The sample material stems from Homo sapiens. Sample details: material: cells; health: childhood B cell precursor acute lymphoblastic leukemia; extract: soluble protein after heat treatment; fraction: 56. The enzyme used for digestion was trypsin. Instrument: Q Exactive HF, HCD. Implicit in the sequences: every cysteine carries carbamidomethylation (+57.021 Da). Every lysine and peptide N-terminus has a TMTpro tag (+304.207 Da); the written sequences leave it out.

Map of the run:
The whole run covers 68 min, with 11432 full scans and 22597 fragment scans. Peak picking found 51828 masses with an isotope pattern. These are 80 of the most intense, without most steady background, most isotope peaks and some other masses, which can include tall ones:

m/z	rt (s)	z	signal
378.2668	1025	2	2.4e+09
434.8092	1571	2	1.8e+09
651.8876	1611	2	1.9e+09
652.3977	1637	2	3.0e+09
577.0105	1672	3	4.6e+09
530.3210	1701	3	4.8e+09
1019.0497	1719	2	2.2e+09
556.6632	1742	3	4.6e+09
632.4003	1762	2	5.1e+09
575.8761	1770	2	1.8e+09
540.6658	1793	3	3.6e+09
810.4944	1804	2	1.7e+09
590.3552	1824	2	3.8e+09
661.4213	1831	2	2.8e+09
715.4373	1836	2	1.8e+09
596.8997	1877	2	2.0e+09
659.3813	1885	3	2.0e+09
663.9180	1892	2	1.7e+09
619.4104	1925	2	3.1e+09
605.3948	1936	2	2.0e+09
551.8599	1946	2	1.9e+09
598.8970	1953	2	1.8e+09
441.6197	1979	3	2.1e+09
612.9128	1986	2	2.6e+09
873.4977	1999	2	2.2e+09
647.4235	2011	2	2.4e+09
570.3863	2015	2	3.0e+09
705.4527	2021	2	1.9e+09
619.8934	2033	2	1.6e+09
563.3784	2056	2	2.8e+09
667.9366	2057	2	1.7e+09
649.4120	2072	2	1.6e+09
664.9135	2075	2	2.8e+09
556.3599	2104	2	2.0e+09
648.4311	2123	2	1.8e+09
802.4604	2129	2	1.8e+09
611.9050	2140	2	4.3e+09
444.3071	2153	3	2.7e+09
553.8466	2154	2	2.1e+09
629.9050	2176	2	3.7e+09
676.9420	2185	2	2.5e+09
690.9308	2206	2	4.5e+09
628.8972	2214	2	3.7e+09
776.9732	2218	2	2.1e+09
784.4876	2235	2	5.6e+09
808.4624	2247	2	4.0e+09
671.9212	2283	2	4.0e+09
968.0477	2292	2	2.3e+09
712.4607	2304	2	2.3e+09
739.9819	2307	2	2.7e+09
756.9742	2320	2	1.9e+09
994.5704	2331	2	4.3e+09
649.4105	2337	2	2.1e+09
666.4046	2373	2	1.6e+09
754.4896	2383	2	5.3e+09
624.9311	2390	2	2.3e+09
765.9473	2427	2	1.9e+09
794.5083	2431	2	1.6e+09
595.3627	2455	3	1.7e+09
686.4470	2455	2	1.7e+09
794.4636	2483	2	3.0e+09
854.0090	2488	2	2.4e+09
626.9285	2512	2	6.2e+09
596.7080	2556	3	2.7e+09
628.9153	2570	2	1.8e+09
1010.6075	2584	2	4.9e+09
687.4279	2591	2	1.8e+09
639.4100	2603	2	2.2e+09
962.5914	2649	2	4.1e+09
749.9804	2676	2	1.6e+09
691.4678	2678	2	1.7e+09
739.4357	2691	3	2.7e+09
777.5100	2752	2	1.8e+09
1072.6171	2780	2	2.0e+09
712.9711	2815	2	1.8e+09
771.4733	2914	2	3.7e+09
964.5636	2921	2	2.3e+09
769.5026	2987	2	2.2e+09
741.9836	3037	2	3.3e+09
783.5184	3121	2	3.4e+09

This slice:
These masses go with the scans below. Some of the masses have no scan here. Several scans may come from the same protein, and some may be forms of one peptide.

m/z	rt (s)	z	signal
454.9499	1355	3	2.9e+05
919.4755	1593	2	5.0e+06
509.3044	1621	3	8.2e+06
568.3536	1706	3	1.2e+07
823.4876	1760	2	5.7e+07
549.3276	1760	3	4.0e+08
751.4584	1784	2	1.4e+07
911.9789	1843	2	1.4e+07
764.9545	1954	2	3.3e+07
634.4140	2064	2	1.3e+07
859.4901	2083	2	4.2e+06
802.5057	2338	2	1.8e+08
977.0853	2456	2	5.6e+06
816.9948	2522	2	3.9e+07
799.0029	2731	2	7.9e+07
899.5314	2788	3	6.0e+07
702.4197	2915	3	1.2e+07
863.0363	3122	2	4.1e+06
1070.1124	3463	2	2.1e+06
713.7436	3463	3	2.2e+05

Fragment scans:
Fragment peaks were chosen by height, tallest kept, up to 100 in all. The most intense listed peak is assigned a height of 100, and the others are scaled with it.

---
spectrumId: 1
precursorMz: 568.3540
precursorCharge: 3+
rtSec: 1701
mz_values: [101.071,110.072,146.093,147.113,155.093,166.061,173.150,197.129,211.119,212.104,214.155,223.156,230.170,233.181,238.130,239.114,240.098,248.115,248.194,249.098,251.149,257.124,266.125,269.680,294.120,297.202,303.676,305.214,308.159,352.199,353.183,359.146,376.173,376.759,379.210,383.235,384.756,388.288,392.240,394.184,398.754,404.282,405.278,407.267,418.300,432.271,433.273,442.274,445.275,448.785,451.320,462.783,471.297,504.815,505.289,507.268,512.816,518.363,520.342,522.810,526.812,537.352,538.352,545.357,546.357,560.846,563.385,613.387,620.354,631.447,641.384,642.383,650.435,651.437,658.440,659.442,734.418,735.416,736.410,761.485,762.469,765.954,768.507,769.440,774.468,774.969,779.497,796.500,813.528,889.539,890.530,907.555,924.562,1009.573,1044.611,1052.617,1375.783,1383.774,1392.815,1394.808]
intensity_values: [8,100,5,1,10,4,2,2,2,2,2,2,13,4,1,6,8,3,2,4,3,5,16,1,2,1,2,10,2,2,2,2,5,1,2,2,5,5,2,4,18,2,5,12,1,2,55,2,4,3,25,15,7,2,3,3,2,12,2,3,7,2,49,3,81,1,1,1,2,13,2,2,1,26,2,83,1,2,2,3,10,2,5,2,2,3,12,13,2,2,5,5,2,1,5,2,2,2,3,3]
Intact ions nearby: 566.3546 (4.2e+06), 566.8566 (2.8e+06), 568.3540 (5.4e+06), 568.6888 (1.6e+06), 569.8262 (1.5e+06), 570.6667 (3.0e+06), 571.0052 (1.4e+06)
Peptide: QLIHQQLSK
P(correct): 99%
Protein: Centrosomal protein of 76 kDa (CEP76, Q8TAP6)
Ions assigned:
| m/z | ion |
|---|---|
| 101.071 | immonium Q |
| 110.072 | immonium H |
| 223.156 | internal IH-CO |
| 238.130 | internal HQ-CO |
| 251.149 | internal IH |
| 257.124 | internal QQ |
| 266.125 | internal HQ |
| 269.680 | y2++ |
| 305.214 | tag ion |
| 379.210 | internal IHQ |
| 394.184 | internal HQQ |
| 398.754 | b4++ |
| 405.278 | a1 |
| 433.273 | b1 |
| 445.275 | y5-H2O++ |
| 451.320 | y1 |
| 462.783 | b5++ |
| 507.268 | internal IHQQ |
| 518.363 | a2 |
| 520.342 | y2-H2O |
| 522.810 | y6++ |
| 526.812 | b6++ |
| 538.352 | y2 |
| 546.357 | b2 |
| 631.447 | a3 |
| 651.437 | y3 |
| 659.442 | b3 |
| 761.485 | y4-H2O |
| 762.469 | y4-NH3 |
| 768.507 | a4 |
| 779.497 | y4 |
| 796.500 | b4 |
| 889.539 | y5-H2O |
| 890.530 | y5-NH3 |
| 907.555 | y5 |
| 924.562 | b5 |
| 1044.611 | y6 |
| 1052.617 | b6 |

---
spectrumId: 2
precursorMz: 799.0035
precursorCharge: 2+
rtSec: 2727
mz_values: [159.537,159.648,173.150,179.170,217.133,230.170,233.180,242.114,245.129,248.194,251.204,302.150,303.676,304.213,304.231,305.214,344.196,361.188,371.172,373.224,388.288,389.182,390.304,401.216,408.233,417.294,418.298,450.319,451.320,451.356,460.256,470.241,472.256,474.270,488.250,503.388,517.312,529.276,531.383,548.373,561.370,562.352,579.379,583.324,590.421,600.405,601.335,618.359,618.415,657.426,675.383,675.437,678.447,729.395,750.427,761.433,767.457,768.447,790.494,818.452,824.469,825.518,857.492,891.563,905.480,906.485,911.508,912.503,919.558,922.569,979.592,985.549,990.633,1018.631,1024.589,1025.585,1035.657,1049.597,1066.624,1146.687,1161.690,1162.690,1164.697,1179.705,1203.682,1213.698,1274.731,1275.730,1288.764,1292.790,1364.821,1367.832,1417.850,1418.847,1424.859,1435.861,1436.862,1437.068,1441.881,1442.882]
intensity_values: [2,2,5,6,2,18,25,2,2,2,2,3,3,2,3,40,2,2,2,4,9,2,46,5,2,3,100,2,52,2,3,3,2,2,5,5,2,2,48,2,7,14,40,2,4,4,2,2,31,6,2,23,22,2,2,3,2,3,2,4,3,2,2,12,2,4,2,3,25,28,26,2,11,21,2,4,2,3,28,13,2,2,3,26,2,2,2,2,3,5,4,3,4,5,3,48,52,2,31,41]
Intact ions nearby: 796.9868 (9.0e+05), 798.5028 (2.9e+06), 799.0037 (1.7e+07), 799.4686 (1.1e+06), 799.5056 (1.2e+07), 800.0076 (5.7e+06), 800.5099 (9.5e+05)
Peptide: ILSGPFVQK
P(correct): 99%
Protein: Trifunctional purine biosynthetic protein adenosine-3 (GART, P22102)
Ions assigned:
| m/z | ion |
|---|---|
| 217.133 | internal PF-CO |
| 242.114 | internal SGP |
| 245.129 | internal PF |
| 302.150 | internal GPF |
| 305.214 | tag ion |
| 344.196 | internal PFV |
| 389.182 | internal SGPF |
| 390.304 | a1 |
| 401.216 | internal GPFV |
| 418.298 | b1 |
| 451.320 | y1 |
| 472.256 | internal PFVQ |
| 503.388 | a2 |
| 531.383 | b2 |
| 561.370 | y2-H2O |
| 562.352 | y2-NH3 |
| 579.379 | y2 |
| 590.421 | a3 |
| 600.405 | b3-H2O |
| 618.415 | b3 |
| 657.426 | b4-H2O |
| 675.437 | b4 |
| 678.447 | y3 |
| 790.494 | p-NH3++ |
| 825.518 | y4 |
| 891.563 | a6 |
| 919.558 | b6 |
| 922.569 | y5 |
| 979.592 | y6 |
| 990.633 | a7 |
| 1018.631 | b7 |
| 1049.597 | y7-NH3 |
| 1066.624 | y7 |
| 1146.687 | b8 |
| 1161.690 | y8-H2O |
| 1162.690 | y8-NH3 |
| 1179.705 | y8 |

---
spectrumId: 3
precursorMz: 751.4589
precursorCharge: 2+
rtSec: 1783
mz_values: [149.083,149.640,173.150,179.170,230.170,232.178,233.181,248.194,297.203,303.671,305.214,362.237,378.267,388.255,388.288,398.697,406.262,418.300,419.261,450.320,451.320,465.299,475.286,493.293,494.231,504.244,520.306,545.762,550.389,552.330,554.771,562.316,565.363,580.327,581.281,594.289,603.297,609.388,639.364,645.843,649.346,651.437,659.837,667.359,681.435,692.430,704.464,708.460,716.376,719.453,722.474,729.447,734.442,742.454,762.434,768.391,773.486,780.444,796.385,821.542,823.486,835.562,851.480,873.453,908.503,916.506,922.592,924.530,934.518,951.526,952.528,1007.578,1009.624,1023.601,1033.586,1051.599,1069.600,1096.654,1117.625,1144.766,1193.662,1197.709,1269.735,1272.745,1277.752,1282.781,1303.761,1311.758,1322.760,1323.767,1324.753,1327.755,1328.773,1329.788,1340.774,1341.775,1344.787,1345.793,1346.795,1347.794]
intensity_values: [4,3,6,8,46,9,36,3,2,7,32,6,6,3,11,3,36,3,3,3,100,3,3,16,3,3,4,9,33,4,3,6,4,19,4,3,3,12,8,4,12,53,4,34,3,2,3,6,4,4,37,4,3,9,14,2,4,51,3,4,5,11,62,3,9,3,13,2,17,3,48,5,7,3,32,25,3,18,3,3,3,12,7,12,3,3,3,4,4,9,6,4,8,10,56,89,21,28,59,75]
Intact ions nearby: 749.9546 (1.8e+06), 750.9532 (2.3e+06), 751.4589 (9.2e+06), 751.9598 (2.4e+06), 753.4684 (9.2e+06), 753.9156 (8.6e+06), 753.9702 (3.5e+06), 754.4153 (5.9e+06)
Peptide: TSSSLATVK
P(correct): 99%
Protein: U3 small nucleolar RNA-associated protein 14 homolog A (UTP14A, Q9BVJ6) (or a close relative)
Ions assigned:
| m/z | ion |
|---|---|
| 305.214 | tag ion |
| 378.267 | a1 |
| 406.262 | b1 |
| 451.320 | y1 |
| 465.299 | a2 |
| 475.286 | b2-H2O |
| 493.293 | b2 |
| 550.389 | y2 |
| 552.330 | a3 |
| 562.316 | b3-H2O |
| 580.327 | b3 |
| 639.364 | a4 |
| 649.346 | b4-H2O |
| 651.437 | y3 |
| 667.359 | b4 |
| 704.464 | y4-H2O |
| 722.474 | y4 |
| 742.454 | p-H2O++ |
| 762.434 | b5-H2O |
| 780.444 | b5 |
| 823.486 | a6 |
| 835.562 | y5 |
| 851.480 | b6 |
| 922.592 | y6 |
| 924.530 | a7 |
| 934.518 | b7-H2O |
| 952.528 | b7 |
| 1009.624 | y7 |
| 1023.601 | a8 |
| 1033.586 | b8-H2O |
| 1051.599 | b8 |
| 1096.654 | y8 |

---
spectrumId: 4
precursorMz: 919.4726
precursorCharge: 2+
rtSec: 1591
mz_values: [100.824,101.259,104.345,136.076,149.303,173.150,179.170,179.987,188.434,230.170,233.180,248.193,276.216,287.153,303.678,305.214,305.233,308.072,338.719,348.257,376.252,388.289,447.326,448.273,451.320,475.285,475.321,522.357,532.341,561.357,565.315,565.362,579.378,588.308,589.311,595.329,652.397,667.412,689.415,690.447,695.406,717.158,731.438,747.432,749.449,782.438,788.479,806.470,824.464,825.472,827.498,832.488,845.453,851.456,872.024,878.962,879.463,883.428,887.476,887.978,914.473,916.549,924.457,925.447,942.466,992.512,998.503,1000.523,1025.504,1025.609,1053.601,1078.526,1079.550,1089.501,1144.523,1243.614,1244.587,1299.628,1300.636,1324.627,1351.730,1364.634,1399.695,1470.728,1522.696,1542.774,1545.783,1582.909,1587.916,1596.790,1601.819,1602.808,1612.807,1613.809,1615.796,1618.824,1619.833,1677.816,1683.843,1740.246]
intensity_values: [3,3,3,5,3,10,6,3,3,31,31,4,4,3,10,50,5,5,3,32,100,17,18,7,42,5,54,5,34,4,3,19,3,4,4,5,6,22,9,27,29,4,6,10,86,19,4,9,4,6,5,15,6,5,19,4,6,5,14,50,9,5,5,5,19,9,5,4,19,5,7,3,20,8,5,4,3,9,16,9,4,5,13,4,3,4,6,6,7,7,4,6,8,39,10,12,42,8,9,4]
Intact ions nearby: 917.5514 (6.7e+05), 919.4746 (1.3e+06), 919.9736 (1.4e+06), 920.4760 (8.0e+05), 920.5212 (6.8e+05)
Peptide: AVGYSCM[Oxidation]PSNK
P(correct): 99%
Protein: Nucleoporin p54 (NUP54, Q7Z3B4)
Ions assigned:
| m/z | ion |
|---|---|
| 136.076 | immonium Y |
| 305.214 | tag ion |
| 348.257 | a1 |
| 376.252 | b1 |
| 447.326 | a2 |
| 451.320 | y1 |
| 475.321 | b2 |
| 532.341 | b3 |
| 565.362 | y2 |
| 652.397 | y3 |
| 667.412 | a4 |
| 695.406 | b4 |
| 731.438 | y4-H2O |
| 749.449 | y4 |
| 782.438 | b5 |
| 832.488 | y5-CH4SO |
| 879.463 | y5-NH3 |
| 887.476 | p-CH4SO++ |
| 914.473 | a6 |
| 924.457 | b6-H2O |
| 942.466 | b6 |
| 992.512 | y6-CH4SO |
| 1025.504 | b7-CH4SO |
| 1079.550 | y7-CH4SO |
| 1089.501 | b7 |
| 1299.628 | y9-CH4SO |

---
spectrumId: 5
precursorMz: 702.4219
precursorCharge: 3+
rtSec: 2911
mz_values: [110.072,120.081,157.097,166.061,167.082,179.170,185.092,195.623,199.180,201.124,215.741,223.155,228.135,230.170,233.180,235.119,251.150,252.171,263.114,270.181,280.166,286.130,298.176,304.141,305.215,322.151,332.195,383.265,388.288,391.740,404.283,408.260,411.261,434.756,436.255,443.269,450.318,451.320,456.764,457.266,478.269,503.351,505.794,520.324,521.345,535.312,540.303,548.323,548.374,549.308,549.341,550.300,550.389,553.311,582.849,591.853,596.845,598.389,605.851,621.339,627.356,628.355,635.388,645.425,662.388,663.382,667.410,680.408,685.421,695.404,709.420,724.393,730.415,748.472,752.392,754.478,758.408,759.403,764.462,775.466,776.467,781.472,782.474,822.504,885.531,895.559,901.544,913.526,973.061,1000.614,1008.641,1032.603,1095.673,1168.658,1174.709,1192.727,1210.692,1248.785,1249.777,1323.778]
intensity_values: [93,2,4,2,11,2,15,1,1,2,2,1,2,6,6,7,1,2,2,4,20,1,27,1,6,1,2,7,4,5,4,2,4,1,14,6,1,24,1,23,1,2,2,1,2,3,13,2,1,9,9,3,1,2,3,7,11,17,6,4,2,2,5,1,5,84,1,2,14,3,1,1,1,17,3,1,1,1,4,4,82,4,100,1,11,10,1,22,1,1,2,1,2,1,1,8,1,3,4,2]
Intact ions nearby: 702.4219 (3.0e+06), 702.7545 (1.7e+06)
Peptide: MLNIHPSLLPSFK
P(correct): 99%
Protein: Trifunctional purine biosynthetic protein adenosine-3 (GART, P22102)
Ions assigned:
| m/z | ion |
|---|---|
| 110.072 | immonium H |
| 120.081 | immonium F |
| 157.097 | internal PS-CO |
| 167.082 | internal PS-H2O |
| 185.092 | internal PS |
| 201.124 | internal SL |
| 223.155 | internal IH-CO |
| 228.135 | internal LN |
| 235.119 | internal HP |
| 251.150 | internal IH |
| 280.166 | internal PSL-H2O |
| 298.176 | internal PSL |
| 304.141 | internal HPS-H2O |
| 305.215 | tag ion |
| 322.151 | internal HPS |
| 391.740 | y4++ |
| 408.260 | a1 |
| 411.261 | internal PSLL |
| 436.255 | b1 |
| 451.320 | y1 |
| 457.266 | b5++ |
| 505.794 | b6++ |
| 521.345 | a2 |
| 540.303 | b7-H2O++ |
| 549.308 | b7++ |
| 549.341 | b2 |
| 596.845 | b8-H2O++ |
| 598.389 | y2 |
| 605.851 | b8++ |
| 635.388 | a3 |
| 662.388 | b9++ |
| 663.382 | b3 |
| 667.410 | y3-H2O |
| 685.421 | y3 |
| 748.472 | a4 |
| 764.462 | y4-H2O |
| 776.467 | b4 |
| 782.474 | y4 |
| 885.531 | a5 |
| 895.559 | y5 |
| 913.526 | b5 |
| 1008.641 | y6 |
| 1095.673 | y7 |
| 1174.709 | y8-H2O |
| 1192.727 | y8 |
| 1210.692 | b8 |
| 1323.778 | b9 |

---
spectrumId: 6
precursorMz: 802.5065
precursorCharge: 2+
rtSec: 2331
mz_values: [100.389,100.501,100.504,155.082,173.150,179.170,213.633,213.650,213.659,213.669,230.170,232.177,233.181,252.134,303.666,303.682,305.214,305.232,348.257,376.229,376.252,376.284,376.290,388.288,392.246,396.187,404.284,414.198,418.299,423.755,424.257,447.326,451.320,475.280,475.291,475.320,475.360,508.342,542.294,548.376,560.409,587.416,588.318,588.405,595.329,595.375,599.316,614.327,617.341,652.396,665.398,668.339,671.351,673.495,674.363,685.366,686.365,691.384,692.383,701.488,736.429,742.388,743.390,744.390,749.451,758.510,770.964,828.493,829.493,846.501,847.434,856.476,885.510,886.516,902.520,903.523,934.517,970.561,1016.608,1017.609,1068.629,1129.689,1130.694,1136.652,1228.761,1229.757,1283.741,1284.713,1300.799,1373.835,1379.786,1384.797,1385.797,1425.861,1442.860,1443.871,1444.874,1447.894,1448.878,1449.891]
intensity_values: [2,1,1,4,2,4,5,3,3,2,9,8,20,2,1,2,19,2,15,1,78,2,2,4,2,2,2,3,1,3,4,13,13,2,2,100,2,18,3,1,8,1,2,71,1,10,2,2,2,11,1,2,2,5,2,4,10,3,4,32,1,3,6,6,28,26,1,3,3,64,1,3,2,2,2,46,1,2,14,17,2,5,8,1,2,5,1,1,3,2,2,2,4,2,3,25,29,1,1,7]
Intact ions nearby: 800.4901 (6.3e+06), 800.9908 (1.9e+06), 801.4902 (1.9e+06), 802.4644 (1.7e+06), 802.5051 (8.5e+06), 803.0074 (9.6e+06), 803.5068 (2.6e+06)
Peptide: AVILGPPGSGK
P(correct): 99%
Protein: Adenylate kinase 4, mitochondrial (AK4, P27144)
Ions assigned:
| m/z | ion |
|---|---|
| 155.082 | internal GP |
| 252.134 | internal GPP |
| 305.214 | tag ion |
| 348.257 | a1 |
| 376.252 | b1 |
| 396.187 | internal PPGSG |
| 423.755 | y6++ |
| 447.326 | a2 |
| 451.320 | y1 |
| 475.320 | b2 |
| 508.342 | y2 |
| 560.409 | a3 |
| 588.405 | b3 |
| 595.375 | y3 |
| 652.396 | y4 |
| 673.495 | a4 |
| 701.488 | b4 |
| 749.451 | y5 |
| 758.510 | b5 |
| 828.493 | y6-H2O |
| 846.501 | y6 |
| 885.510 | y7-H2O |
| 886.516 | y7-H2O 13C |
| 903.523 | y7 |
| 1016.608 | y8 |
| 1017.609 | y8 13C |
| 1129.689 | y9 |
| 1228.761 | y10 |

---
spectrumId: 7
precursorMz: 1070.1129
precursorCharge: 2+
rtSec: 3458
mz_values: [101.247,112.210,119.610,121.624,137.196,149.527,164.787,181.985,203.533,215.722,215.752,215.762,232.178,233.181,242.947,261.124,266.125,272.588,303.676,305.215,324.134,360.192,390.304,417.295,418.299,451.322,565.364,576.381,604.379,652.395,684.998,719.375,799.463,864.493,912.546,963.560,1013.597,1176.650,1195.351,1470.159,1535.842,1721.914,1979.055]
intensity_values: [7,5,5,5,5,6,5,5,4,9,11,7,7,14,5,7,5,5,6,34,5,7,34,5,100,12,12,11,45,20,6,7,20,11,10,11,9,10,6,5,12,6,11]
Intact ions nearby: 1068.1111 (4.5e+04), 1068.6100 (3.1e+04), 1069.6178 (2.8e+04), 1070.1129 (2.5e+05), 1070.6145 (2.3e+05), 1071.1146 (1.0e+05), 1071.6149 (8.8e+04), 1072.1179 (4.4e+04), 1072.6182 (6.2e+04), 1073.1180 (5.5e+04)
Peptide: IWPYVYTLFSNK
P(correct): 99%
Protein: Adenylate kinase 4, mitochondrial (AK4, P27144)
Ions assigned:
| m/z | ion |
|---|---|
| 261.124 | internal PY |
| 305.215 | tag ion |
| 360.192 | internal PYV |
| 390.304 | a1 |
| 418.299 | b1 |
| 451.322 | y1 |
| 565.364 | y2 |
| 576.381 | a2 |
| 604.379 | b2 |
| 652.395 | y3 |
| 799.463 | y4 |
| 864.493 | b4 |
| 912.546 | y5 |
| 963.560 | b5 |
| 1013.597 | y6 |
| 1176.650 | y7 |
| 1535.842 | y10 |
| 1721.914 | y11 |

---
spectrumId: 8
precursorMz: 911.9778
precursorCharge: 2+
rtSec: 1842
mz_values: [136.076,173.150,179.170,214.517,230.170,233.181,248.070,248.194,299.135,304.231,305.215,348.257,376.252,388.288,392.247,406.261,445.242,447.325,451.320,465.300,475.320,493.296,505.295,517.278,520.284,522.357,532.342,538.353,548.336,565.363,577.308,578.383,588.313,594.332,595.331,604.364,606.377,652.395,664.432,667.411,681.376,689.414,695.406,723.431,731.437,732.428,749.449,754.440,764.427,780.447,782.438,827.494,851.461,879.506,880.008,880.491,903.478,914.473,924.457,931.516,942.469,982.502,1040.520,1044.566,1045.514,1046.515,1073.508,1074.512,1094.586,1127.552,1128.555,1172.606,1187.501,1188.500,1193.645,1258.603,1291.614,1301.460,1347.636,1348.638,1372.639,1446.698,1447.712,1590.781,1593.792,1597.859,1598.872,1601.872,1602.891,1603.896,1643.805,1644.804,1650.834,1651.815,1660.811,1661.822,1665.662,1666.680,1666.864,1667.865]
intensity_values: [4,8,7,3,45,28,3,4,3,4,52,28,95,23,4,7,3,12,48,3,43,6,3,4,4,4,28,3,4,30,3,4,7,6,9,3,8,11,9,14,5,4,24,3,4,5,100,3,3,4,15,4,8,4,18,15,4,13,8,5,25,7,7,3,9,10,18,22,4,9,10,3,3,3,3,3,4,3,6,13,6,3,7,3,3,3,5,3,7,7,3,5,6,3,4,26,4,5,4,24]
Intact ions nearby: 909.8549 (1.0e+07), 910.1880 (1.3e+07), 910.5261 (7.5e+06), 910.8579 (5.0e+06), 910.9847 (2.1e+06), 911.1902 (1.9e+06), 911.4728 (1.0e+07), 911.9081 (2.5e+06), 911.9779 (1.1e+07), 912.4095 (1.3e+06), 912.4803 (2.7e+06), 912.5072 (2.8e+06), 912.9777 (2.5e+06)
Peptide: AVGYSCMPSNK picked at isotope +1
P(correct): 99%
Protein: Nucleoporin p54 (NUP54, Q7Z3B4)
Ions assigned:
| m/z | ion |
|---|---|
| 136.076 | immonium Y |
| 248.070 | internal SC |
| 299.135 | internal PSN |
| 305.215 | tag ion |
| 348.257 | a1 |
| 376.252 | b1 |
| 447.325 | a2 |
| 451.320 | y1 |
| 475.320 | b2 |
| 532.342 | b3 |
| 548.336 | y2-NH3 |
| 565.363 | y2 |
| 652.395 | y3 |
| 667.411 | a4 |
| 695.406 | b4 |
| 731.437 | y4-H2O |
| 732.428 | y4-NH3 |
| 749.449 | y4 |
| 754.440 | a5 |
| 764.427 | b5-H2O |
| 782.438 | b5 |
| 880.491 | y5 |
| 914.473 | a6 |
| 924.457 | b6-H2O |
| 942.469 | b6 |
| 1040.520 | y6 |
| 1045.514 | a7 |
| 1046.515 | a7 13C |
| 1073.508 | b7 |
| 1074.512 | b7 13C |
| 1127.552 | y7 |
| 1128.555 | y7 13C |
| 1347.636 | y9 |
| 1348.638 | y9 13C |
| 1446.698 | y10 |
| 1447.712 | y10 13C |

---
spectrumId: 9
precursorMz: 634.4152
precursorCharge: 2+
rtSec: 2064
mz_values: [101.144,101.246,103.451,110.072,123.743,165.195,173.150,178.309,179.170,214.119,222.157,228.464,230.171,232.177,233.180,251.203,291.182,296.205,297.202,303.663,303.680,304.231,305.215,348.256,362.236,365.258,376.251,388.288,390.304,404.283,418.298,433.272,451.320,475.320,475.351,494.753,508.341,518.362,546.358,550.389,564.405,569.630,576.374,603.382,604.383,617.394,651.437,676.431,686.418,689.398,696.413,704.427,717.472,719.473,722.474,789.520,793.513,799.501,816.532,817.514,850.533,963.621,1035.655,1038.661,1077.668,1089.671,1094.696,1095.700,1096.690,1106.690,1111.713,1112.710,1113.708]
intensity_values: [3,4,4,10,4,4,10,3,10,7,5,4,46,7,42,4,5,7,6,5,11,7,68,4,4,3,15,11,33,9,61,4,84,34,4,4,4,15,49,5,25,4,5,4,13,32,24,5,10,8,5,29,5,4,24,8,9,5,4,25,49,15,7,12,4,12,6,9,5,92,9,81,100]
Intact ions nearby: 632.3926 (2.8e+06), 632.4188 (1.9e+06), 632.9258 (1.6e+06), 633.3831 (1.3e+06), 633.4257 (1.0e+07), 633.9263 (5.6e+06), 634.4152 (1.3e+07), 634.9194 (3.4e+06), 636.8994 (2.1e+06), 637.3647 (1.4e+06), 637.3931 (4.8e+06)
Peptide: LGAASLK
P(correct): 99%
Protein: Pre-mRNA-splicing factor ATP-dependent RNA helicase DHX16 (DHX16, O60231)
Ions assigned:
| m/z | ion |
|---|---|
| 305.215 | tag ion |
| 390.304 | a1 |
| 418.298 | b1 |
| 451.320 | y1 |
| 475.320 | b2 |
| 518.362 | a3 |
| 546.358 | b3 |
| 564.405 | y2 |
| 617.394 | b4 |
| 651.437 | y3 |
| 676.431 | a5 |
| 686.418 | b5-H2O |
| 704.427 | b5 |
| 722.474 | y4 |
| 789.520 | a6 |
| 793.513 | y5 |
| 799.501 | b6-H2O |
| 817.514 | b6 |
| 850.533 | y6 |

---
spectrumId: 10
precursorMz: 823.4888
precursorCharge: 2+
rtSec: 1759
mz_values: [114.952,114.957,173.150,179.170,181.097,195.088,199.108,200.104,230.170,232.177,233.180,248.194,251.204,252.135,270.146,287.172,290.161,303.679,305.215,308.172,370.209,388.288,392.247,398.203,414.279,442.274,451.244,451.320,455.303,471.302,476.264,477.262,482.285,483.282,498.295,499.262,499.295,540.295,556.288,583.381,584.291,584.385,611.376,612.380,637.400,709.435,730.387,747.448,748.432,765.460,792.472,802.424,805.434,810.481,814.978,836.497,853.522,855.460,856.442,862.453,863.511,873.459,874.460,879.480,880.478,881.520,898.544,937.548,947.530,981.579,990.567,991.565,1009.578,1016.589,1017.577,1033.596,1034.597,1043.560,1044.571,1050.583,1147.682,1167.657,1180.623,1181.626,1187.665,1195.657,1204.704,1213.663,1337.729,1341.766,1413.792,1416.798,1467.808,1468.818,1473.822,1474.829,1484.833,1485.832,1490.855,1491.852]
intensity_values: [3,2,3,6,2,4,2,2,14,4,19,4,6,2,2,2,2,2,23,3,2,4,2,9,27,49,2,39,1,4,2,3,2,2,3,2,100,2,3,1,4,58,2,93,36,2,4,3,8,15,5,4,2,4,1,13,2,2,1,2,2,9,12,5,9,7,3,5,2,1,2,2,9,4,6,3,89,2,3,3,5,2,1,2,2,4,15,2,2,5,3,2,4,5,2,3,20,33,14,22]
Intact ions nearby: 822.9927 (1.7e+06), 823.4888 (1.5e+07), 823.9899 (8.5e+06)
Peptide: HGIPTAQWK
P(correct): 99%
Protein: Trifunctional purine biosynthetic protein adenosine-3 (GART, P22102)
Ions assigned:
| m/z | ion |
|---|---|
| 181.097 | internal PT-H2O |
| 199.108 | internal PT |
| 200.104 | internal AQ |
| 252.135 | internal PTA-H2O |
| 270.146 | internal PTA |
| 305.215 | tag ion |
| 398.203 | internal PTAQ |
| 414.279 | a1 |
| 442.274 | b1 |
| 451.320 | y1 |
| 471.302 | a2 |
| 499.295 | b2 |
| 584.385 | a3 |
| 612.380 | b3 |
| 637.400 | y2 |
| 709.435 | b4 |
| 747.448 | y3-H2O |
| 748.432 | y3-NH3 |
| 765.460 | y3 |
| 792.472 | b5-H2O |
| 810.481 | b5 |
| 814.978 | p-NH3++ |
| 836.497 | y4 |
| 853.522 | a6 |
| 863.511 | b6-H2O |
| 881.520 | b6 |
| 937.548 | y5 |
| 981.579 | a7 |
| 991.565 | b7-H2O |
| 1009.578 | b7 |
| 1016.589 | y6-H2O |
| 1017.577 | y6-NH3 |
| 1034.597 | y6 |
| 1147.682 | y7 |
| 1167.657 | a8 |
| 1195.657 | b8 |
| 1204.704 | y8 |

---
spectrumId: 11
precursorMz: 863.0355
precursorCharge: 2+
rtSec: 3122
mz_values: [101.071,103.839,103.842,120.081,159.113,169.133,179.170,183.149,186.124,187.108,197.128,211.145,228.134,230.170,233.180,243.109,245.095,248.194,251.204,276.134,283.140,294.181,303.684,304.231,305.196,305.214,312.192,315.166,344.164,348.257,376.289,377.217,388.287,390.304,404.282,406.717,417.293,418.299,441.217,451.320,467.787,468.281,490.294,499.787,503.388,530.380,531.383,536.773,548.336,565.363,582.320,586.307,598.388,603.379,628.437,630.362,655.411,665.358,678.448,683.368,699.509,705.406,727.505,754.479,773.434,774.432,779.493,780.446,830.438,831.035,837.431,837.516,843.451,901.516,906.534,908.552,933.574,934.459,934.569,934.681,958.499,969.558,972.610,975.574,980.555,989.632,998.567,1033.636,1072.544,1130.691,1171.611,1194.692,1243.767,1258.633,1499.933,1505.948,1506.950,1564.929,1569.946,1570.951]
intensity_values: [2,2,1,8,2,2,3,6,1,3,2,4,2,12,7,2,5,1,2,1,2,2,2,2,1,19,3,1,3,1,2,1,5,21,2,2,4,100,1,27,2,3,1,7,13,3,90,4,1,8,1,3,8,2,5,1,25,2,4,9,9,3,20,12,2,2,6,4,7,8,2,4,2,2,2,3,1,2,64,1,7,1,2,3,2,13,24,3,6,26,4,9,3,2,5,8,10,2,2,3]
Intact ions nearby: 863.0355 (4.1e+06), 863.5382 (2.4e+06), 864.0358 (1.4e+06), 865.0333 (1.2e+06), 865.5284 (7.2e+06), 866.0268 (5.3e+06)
Peptide: LIPVPM[Oxidation]VGFK
P(correct): 99%
Protein: Nucleoporin p54 (NUP54, Q7Z3B4)
Ions assigned:
| m/z | ion |
|---|---|
| 120.081 | immonium F |
| 169.133 | internal PV-CO |
| 183.149 | internal IP-CO |
| 197.128 | internal PV |
| 211.145 | internal IP |
| 245.095 | internal PM[Oxidation] |
| 294.181 | internal PVP |
| 305.214 | tag ion |
| 344.164 | internal VPM[Oxidation] |
| 390.304 | a1 |
| 418.299 | b1 |
| 441.217 | internal PVPM[Oxidation] |
| 451.320 | y1 |
| 467.787 | y6-CH4SO++ |
| 499.787 | y6++ |
| 503.388 | a2 |
| 531.383 | b2 |
| 598.388 | y2 |
| 628.437 | b3 |
| 655.411 | y3 |
| 699.509 | a4 |
| 727.505 | b4 |
| 754.479 | y4 |
| 831.035 | p-CH4SO++ |
| 837.516 | y5-CH4SO |
| 901.516 | y5 |
| 934.569 | y6-CH4SO |
| 998.567 | y6 |
| 1033.636 | y7-CH4SO |
| 1130.691 | y8-CH4SO |
| 1194.692 | y8 |
| 1243.767 | y9-CH4SO |

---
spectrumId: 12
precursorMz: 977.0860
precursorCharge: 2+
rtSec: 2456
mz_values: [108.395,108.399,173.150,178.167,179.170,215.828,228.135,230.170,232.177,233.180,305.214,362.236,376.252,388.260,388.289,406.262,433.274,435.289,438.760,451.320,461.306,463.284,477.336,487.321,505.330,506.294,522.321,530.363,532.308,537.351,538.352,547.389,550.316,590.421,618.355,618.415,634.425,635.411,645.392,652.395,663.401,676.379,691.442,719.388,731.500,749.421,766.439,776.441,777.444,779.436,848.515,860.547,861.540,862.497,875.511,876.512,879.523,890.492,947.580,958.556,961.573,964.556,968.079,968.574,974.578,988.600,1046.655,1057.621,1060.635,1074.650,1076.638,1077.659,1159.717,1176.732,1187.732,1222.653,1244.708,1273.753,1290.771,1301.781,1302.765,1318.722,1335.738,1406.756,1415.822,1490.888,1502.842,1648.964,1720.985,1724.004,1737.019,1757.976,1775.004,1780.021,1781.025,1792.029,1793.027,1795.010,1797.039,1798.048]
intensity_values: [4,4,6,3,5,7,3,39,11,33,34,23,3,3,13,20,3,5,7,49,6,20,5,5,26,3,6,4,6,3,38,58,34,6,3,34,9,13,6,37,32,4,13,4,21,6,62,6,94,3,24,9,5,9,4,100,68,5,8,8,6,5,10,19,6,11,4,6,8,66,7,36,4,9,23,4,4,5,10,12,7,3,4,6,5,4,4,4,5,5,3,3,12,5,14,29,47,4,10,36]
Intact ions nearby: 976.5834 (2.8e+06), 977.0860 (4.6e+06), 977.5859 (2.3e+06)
Peptide: GTSLNVVVLNNSK
P(correct): 99%
Protein: Fucose-1-phosphate guanylyltransferase (FPGT, O14772)
Ions assigned:
| m/z | ion |
|---|---|
| 228.135 | internal LN |
| 305.214 | tag ion |
| 362.236 | b1 |
| 435.289 | a2 |
| 451.320 | y1 |
| 463.284 | b2 |
| 522.321 | a3 |
| 532.308 | b3-H2O |
| 538.352 | y2 |
| 550.316 | b3 |
| 645.392 | b4-H2O |
| 652.395 | y3 |
| 663.401 | b4 |
| 766.439 | y4 |
| 777.444 | b5 |
| 848.515 | a6 |
| 862.497 | y5-NH3 |
| 876.512 | b6 |
| 879.523 | y5 |
| 958.556 | b7-NH3 |
| 961.573 | y6-NH3 |
| 968.079 | p-H2O++ |
| 968.574 | p-NH3++ |
| 1046.655 | a8 |
| 1057.621 | b8-NH3 |
| 1060.635 | y7-NH3 |
| 1074.650 | b8 |
| 1077.659 | y7 |
| 1176.732 | y8 |
| 1187.732 | b9 |
| 1273.753 | y9-NH3 |
| 1290.771 | y9 |
| 1301.781 | b10 |
| 1415.822 | b11 |
| 1490.888 | y11 |
| 1502.842 | b12 |

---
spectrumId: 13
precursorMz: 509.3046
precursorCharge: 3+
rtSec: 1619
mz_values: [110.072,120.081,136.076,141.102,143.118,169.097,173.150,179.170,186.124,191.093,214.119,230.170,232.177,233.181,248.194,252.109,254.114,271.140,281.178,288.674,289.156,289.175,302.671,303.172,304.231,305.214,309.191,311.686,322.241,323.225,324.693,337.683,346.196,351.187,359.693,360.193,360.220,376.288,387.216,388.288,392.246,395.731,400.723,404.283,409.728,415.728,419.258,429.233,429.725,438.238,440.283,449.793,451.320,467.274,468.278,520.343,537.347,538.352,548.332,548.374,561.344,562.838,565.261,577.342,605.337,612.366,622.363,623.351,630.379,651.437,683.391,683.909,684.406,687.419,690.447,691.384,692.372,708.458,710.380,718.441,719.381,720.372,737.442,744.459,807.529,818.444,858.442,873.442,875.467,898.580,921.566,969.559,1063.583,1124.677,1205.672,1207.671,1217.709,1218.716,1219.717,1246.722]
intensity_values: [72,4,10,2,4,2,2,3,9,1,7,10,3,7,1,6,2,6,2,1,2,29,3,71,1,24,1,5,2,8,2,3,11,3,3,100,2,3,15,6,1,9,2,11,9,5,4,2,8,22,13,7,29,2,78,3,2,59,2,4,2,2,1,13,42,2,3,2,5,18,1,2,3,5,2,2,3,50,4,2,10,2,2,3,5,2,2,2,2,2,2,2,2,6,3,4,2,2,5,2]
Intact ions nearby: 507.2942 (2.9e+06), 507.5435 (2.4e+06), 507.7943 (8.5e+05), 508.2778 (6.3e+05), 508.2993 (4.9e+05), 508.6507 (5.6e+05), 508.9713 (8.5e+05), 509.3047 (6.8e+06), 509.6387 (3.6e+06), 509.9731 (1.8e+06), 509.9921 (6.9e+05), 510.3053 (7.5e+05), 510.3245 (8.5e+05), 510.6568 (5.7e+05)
Peptide: YHNVGLSK
P(correct): 99%
Protein: Heterogeneous nuclear ribonucleoprotein D0 (HNRNPD, Q14103)
Ions assigned:
| m/z | ion |
|---|---|
| 110.072 | immonium H |
| 136.076 | immonium Y |
| 186.124 | internal NV-CO |
| 214.119 | internal NV |
| 252.109 | internal HN |
| 271.140 | internal NVG |
| 303.172 | b2++ |
| 305.214 | tag ion |
| 351.187 | b3-H2O++ |
| 360.193 | b3++ |
| 400.723 | b4-H2O++ |
| 409.728 | b4++ |
| 429.233 | b5-H2O++ |
| 429.725 | b5-NH3++ |
| 438.238 | b5++ |
| 440.283 | a1 |
| 451.320 | y1 |
| 468.278 | b1 |
| 520.343 | y2-H2O |
| 538.352 | y2 |
| 577.342 | a2 |
| 605.337 | b2 |
| 651.437 | y3 |
| 690.447 | y4-H2O |
| 691.384 | a3 |
| 708.458 | y4 |
| 719.381 | b3 |
| 807.529 | y5 |
| 818.444 | b4 |
| 858.442 | b5-NH3 |
| 875.467 | b5 |
| 921.566 | y6 |

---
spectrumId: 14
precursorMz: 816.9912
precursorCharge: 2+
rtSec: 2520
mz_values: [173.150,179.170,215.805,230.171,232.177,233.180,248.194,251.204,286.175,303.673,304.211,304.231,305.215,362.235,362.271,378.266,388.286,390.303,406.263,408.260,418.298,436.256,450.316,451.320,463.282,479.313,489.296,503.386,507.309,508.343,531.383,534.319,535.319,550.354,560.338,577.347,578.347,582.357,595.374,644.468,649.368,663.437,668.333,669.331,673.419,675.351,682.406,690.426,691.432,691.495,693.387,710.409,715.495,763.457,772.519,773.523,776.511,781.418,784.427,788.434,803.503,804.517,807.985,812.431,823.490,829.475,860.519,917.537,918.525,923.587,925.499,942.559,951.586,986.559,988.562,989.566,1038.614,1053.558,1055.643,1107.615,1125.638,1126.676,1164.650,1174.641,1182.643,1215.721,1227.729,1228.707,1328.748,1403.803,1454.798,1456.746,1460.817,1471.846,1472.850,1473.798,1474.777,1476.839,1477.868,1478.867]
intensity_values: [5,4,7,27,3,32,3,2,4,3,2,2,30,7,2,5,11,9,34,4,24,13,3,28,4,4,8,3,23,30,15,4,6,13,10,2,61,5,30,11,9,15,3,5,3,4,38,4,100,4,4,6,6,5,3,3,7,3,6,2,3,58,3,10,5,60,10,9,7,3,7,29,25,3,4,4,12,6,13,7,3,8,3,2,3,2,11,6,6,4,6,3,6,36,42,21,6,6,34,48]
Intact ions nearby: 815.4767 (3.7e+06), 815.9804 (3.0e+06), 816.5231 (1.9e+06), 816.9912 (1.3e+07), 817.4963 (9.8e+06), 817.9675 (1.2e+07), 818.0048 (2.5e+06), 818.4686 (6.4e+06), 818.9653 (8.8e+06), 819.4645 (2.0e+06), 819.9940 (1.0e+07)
Peptide: TTALIFSSGK
P(correct): 99%
Protein: TATA-box-binding protein (TBP, P20226) (or a close relative)
Ions assigned:
| m/z | ion |
|---|---|
| 286.175 | internal TAL |
| 305.215 | tag ion |
| 378.266 | a1 |
| 406.263 | b1 |
| 451.320 | y1 |
| 479.313 | a2 |
| 489.296 | b2-H2O |
| 507.309 | b2 |
| 508.343 | y2 |
| 550.354 | a3 |
| 560.338 | b3-H2O |
| 578.347 | b3 |
| 595.374 | y3 |
| 663.437 | a4 |
| 673.419 | b4-H2O |
| 682.406 | y4 |
| 691.432 | b4 |
| 804.517 | b5 |
| 807.985 | p-H2O++ |
| 829.475 | y5 |
| 923.587 | a6 |
| 942.559 | y6 |
| 951.586 | b6 |
| 1038.614 | b7 |
| 1055.643 | y7 |
| 1126.676 | y8 |
| 1164.650 | b9-H2O |
| 1227.729 | y9 |

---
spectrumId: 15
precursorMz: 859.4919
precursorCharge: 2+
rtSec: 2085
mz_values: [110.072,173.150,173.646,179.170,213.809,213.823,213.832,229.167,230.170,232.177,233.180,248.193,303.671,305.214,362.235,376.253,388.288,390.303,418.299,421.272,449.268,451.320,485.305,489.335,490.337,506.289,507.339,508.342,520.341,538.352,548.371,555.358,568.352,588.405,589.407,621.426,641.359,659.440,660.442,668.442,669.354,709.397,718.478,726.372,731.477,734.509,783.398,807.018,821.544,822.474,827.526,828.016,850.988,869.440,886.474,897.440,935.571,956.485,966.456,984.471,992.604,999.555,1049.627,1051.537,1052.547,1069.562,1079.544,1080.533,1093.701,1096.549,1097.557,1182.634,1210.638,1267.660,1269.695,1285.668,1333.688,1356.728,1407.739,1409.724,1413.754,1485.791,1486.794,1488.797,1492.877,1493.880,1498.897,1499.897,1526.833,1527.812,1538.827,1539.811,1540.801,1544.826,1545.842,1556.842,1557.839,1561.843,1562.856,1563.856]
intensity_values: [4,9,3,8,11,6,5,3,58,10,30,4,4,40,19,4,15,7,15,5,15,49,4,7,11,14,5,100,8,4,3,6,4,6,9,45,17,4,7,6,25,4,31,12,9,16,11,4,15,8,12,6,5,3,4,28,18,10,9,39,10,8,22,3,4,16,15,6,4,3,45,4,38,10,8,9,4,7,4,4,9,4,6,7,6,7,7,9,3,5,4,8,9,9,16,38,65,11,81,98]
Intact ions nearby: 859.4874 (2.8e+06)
Peptide: GSGYGGNSLLGK
P(correct): 99%
Protein: Phosphoenolpyruvate carboxykinase [GTP], mitochondrial (PCK2, Q16822) (or a close relative)
Ions assigned:
| m/z | ion |
|---|---|
| 305.214 | tag ion |
| 362.235 | b1 |
| 421.272 | a2 |
| 449.268 | b2 |
| 451.320 | y1 |
| 506.289 | b3 |
| 508.342 | y2 |
| 621.426 | y3 |
| 641.359 | a4 |
| 669.354 | b4 |
| 726.372 | b5 |
| 734.509 | y4 |
| 783.398 | b6 |
| 821.544 | y5 |
| 869.440 | a7 |
| 897.440 | b7 |
| 966.456 | b8-H2O |
| 984.471 | b8 |
| 992.604 | y7 |
| 1049.627 | y8 |
| 1069.562 | a9 |
| 1079.544 | b9-H2O |
| 1080.533 | b9-NH3 |
| 1097.557 | b9 |
| 1210.638 | b10 |
| 1267.660 | b11 |

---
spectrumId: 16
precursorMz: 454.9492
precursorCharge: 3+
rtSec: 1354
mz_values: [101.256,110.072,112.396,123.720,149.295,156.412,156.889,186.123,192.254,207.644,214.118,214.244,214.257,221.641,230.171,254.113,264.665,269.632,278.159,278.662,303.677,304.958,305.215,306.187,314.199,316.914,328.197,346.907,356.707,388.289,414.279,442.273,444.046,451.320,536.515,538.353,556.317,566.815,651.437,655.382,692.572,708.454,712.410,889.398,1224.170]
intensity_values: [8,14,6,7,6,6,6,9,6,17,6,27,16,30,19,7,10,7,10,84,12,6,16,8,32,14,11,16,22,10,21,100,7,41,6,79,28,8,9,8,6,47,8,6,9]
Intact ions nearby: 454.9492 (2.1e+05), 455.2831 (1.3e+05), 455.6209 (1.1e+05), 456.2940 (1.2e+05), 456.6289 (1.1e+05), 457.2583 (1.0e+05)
Relative to scan 13, this peptide measures about 163.07 Da lighter. Recurring here: scan 13's y1, y2, y3 and y4. Shifted by that mass, divided by the ion's charge: that scan's b2 to 442.273 (b1 here), b2++ to 221.641 (b1++ here), b3 to 556.317 (b2 here), b3++ to 278.662 (b2++ here), b4 to 655.382 (b3 here).
Peptide: HNVGLSK
P(correct): 99%
Protein: Heterogeneous nuclear ribonucleoprotein D0 (HNRNPD, Q14103)
Ions assigned:
| m/z | ion |
|---|---|
| 110.072 | immonium H |
| 186.123 | internal NV-CO |
| 214.118 | internal NV |
| 221.641 | b1++ |
| 278.662 | b2++ |
| 305.215 | tag ion |
| 328.197 | b3++ |
| 356.707 | b4++ |
| 414.279 | a1 |
| 442.273 | b1 |
| 451.320 | y1 |
| 538.353 | y2 |
| 556.317 | b2 |
| 651.437 | y3 |
| 655.382 | b3 |
| 708.454 | y4 |
| 712.410 | b4 |

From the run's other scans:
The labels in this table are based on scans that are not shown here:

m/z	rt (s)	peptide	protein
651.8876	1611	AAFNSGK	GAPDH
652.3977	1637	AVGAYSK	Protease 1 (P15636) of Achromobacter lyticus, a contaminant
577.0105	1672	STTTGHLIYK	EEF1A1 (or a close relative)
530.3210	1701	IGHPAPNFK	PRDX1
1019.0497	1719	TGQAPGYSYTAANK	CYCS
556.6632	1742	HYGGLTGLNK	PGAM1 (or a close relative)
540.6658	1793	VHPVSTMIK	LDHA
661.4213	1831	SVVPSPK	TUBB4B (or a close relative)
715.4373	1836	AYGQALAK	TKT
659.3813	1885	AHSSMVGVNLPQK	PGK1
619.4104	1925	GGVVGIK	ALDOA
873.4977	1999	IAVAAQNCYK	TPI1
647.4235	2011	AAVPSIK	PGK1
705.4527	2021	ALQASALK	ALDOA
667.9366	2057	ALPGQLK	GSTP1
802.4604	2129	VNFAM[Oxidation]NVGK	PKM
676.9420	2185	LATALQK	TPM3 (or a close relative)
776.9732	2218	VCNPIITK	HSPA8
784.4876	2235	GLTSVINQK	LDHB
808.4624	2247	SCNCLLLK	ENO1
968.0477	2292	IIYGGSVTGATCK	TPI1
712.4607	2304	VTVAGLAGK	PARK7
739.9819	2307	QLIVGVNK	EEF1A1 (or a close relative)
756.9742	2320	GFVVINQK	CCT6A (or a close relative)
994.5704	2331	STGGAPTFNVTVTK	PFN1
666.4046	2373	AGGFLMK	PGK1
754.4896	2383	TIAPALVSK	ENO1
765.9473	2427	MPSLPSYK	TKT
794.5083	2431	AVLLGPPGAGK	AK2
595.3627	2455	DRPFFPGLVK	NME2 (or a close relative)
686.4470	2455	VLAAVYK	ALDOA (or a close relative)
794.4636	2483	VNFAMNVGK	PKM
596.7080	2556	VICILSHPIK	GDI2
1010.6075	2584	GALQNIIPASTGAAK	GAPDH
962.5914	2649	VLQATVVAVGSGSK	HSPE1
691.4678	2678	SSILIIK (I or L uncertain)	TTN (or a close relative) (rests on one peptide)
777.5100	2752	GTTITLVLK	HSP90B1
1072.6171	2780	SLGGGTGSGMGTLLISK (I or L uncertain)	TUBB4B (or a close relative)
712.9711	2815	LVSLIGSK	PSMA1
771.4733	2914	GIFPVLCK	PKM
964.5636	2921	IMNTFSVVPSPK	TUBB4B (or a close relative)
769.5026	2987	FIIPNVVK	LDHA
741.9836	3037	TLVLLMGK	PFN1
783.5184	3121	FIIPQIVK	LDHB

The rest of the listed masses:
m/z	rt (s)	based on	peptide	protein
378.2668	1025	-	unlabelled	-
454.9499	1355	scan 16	HNVGLSK	HNRNPD
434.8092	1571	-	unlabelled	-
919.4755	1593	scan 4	AVGYSCM[Oxidation]PSNK	NUP54
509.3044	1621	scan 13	YHNVGLSK	HNRNPD
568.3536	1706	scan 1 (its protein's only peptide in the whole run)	QLIHQQLSK	CEP76 (rests on one peptide)
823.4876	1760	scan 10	HGIPTAQWK	GART
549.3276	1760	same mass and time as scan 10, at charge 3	HGIPTAQWK	GART
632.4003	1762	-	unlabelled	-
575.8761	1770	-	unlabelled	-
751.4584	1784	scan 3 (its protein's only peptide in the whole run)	TSSSLATVK	UTP14A (or a close relative) (rests on one peptide)
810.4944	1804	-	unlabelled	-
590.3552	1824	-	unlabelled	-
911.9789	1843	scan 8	AVGYSCMPSNK picked at isotope +1	NUP54
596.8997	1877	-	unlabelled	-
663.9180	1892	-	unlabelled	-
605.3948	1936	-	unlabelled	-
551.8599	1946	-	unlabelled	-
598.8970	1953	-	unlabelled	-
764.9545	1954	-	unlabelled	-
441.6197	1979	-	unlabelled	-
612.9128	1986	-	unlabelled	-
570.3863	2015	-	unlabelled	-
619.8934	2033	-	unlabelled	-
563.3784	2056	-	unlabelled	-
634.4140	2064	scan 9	LGAASLK	DHX16
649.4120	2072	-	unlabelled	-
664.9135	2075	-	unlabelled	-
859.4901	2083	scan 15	GSGYGGNSLLGK	PCK2 (or a close relative)
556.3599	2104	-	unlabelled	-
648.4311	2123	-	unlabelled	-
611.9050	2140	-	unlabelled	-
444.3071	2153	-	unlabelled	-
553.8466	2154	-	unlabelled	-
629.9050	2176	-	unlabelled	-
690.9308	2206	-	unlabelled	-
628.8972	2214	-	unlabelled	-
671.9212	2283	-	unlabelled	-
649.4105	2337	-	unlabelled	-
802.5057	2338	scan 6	AVILGPPGSGK	AK4
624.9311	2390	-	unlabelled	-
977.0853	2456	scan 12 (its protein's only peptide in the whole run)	GTSLNVVVLNNSK	FPGT (rests on one peptide)
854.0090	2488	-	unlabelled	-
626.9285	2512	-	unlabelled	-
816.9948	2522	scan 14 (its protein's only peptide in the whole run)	TTALIFSSGK	TBP (or a close relative) (rests on one peptide)
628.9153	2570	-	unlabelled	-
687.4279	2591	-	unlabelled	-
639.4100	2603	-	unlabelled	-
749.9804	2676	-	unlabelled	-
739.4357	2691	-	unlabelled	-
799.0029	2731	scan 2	ILSGPFVQK	GART
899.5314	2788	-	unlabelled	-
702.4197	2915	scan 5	MLNIHPSLLPSFK	GART
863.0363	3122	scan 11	LIPVPM[Oxidation]VGFK	NUP54
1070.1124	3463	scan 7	IWPYVYTLFSNK	AK4
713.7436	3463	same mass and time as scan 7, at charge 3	IWPYVYTLFSNK	AK4

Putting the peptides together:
- Scans 2, 5 and 10: 3 peptides of Trifunctional purine biosynthetic protein adenosine-3 (GART, P22102). These scans cover residues 117-125, 898-906 and 911-923 of its 1010 residues.
- Scans 4, 8 and 11: 2 peptides of Nucleoporin p54 (NUP54, Q7Z3B4). These scans cover residues 175-185 and 322-331 of its 507 residues.
- Scans 6 and 7: 2 peptides of Adenylate kinase 4, mitochondrial (AK4, P27144). These scans cover residues 8-18 and 202-213 of its 223 residues.
- Scans 13 and 16: 2 peptides of Heterogeneous nuclear ribonucleoprotein D0 (HNRNPD, Q14103). These scans cover residues 244-251 of its 355 residues.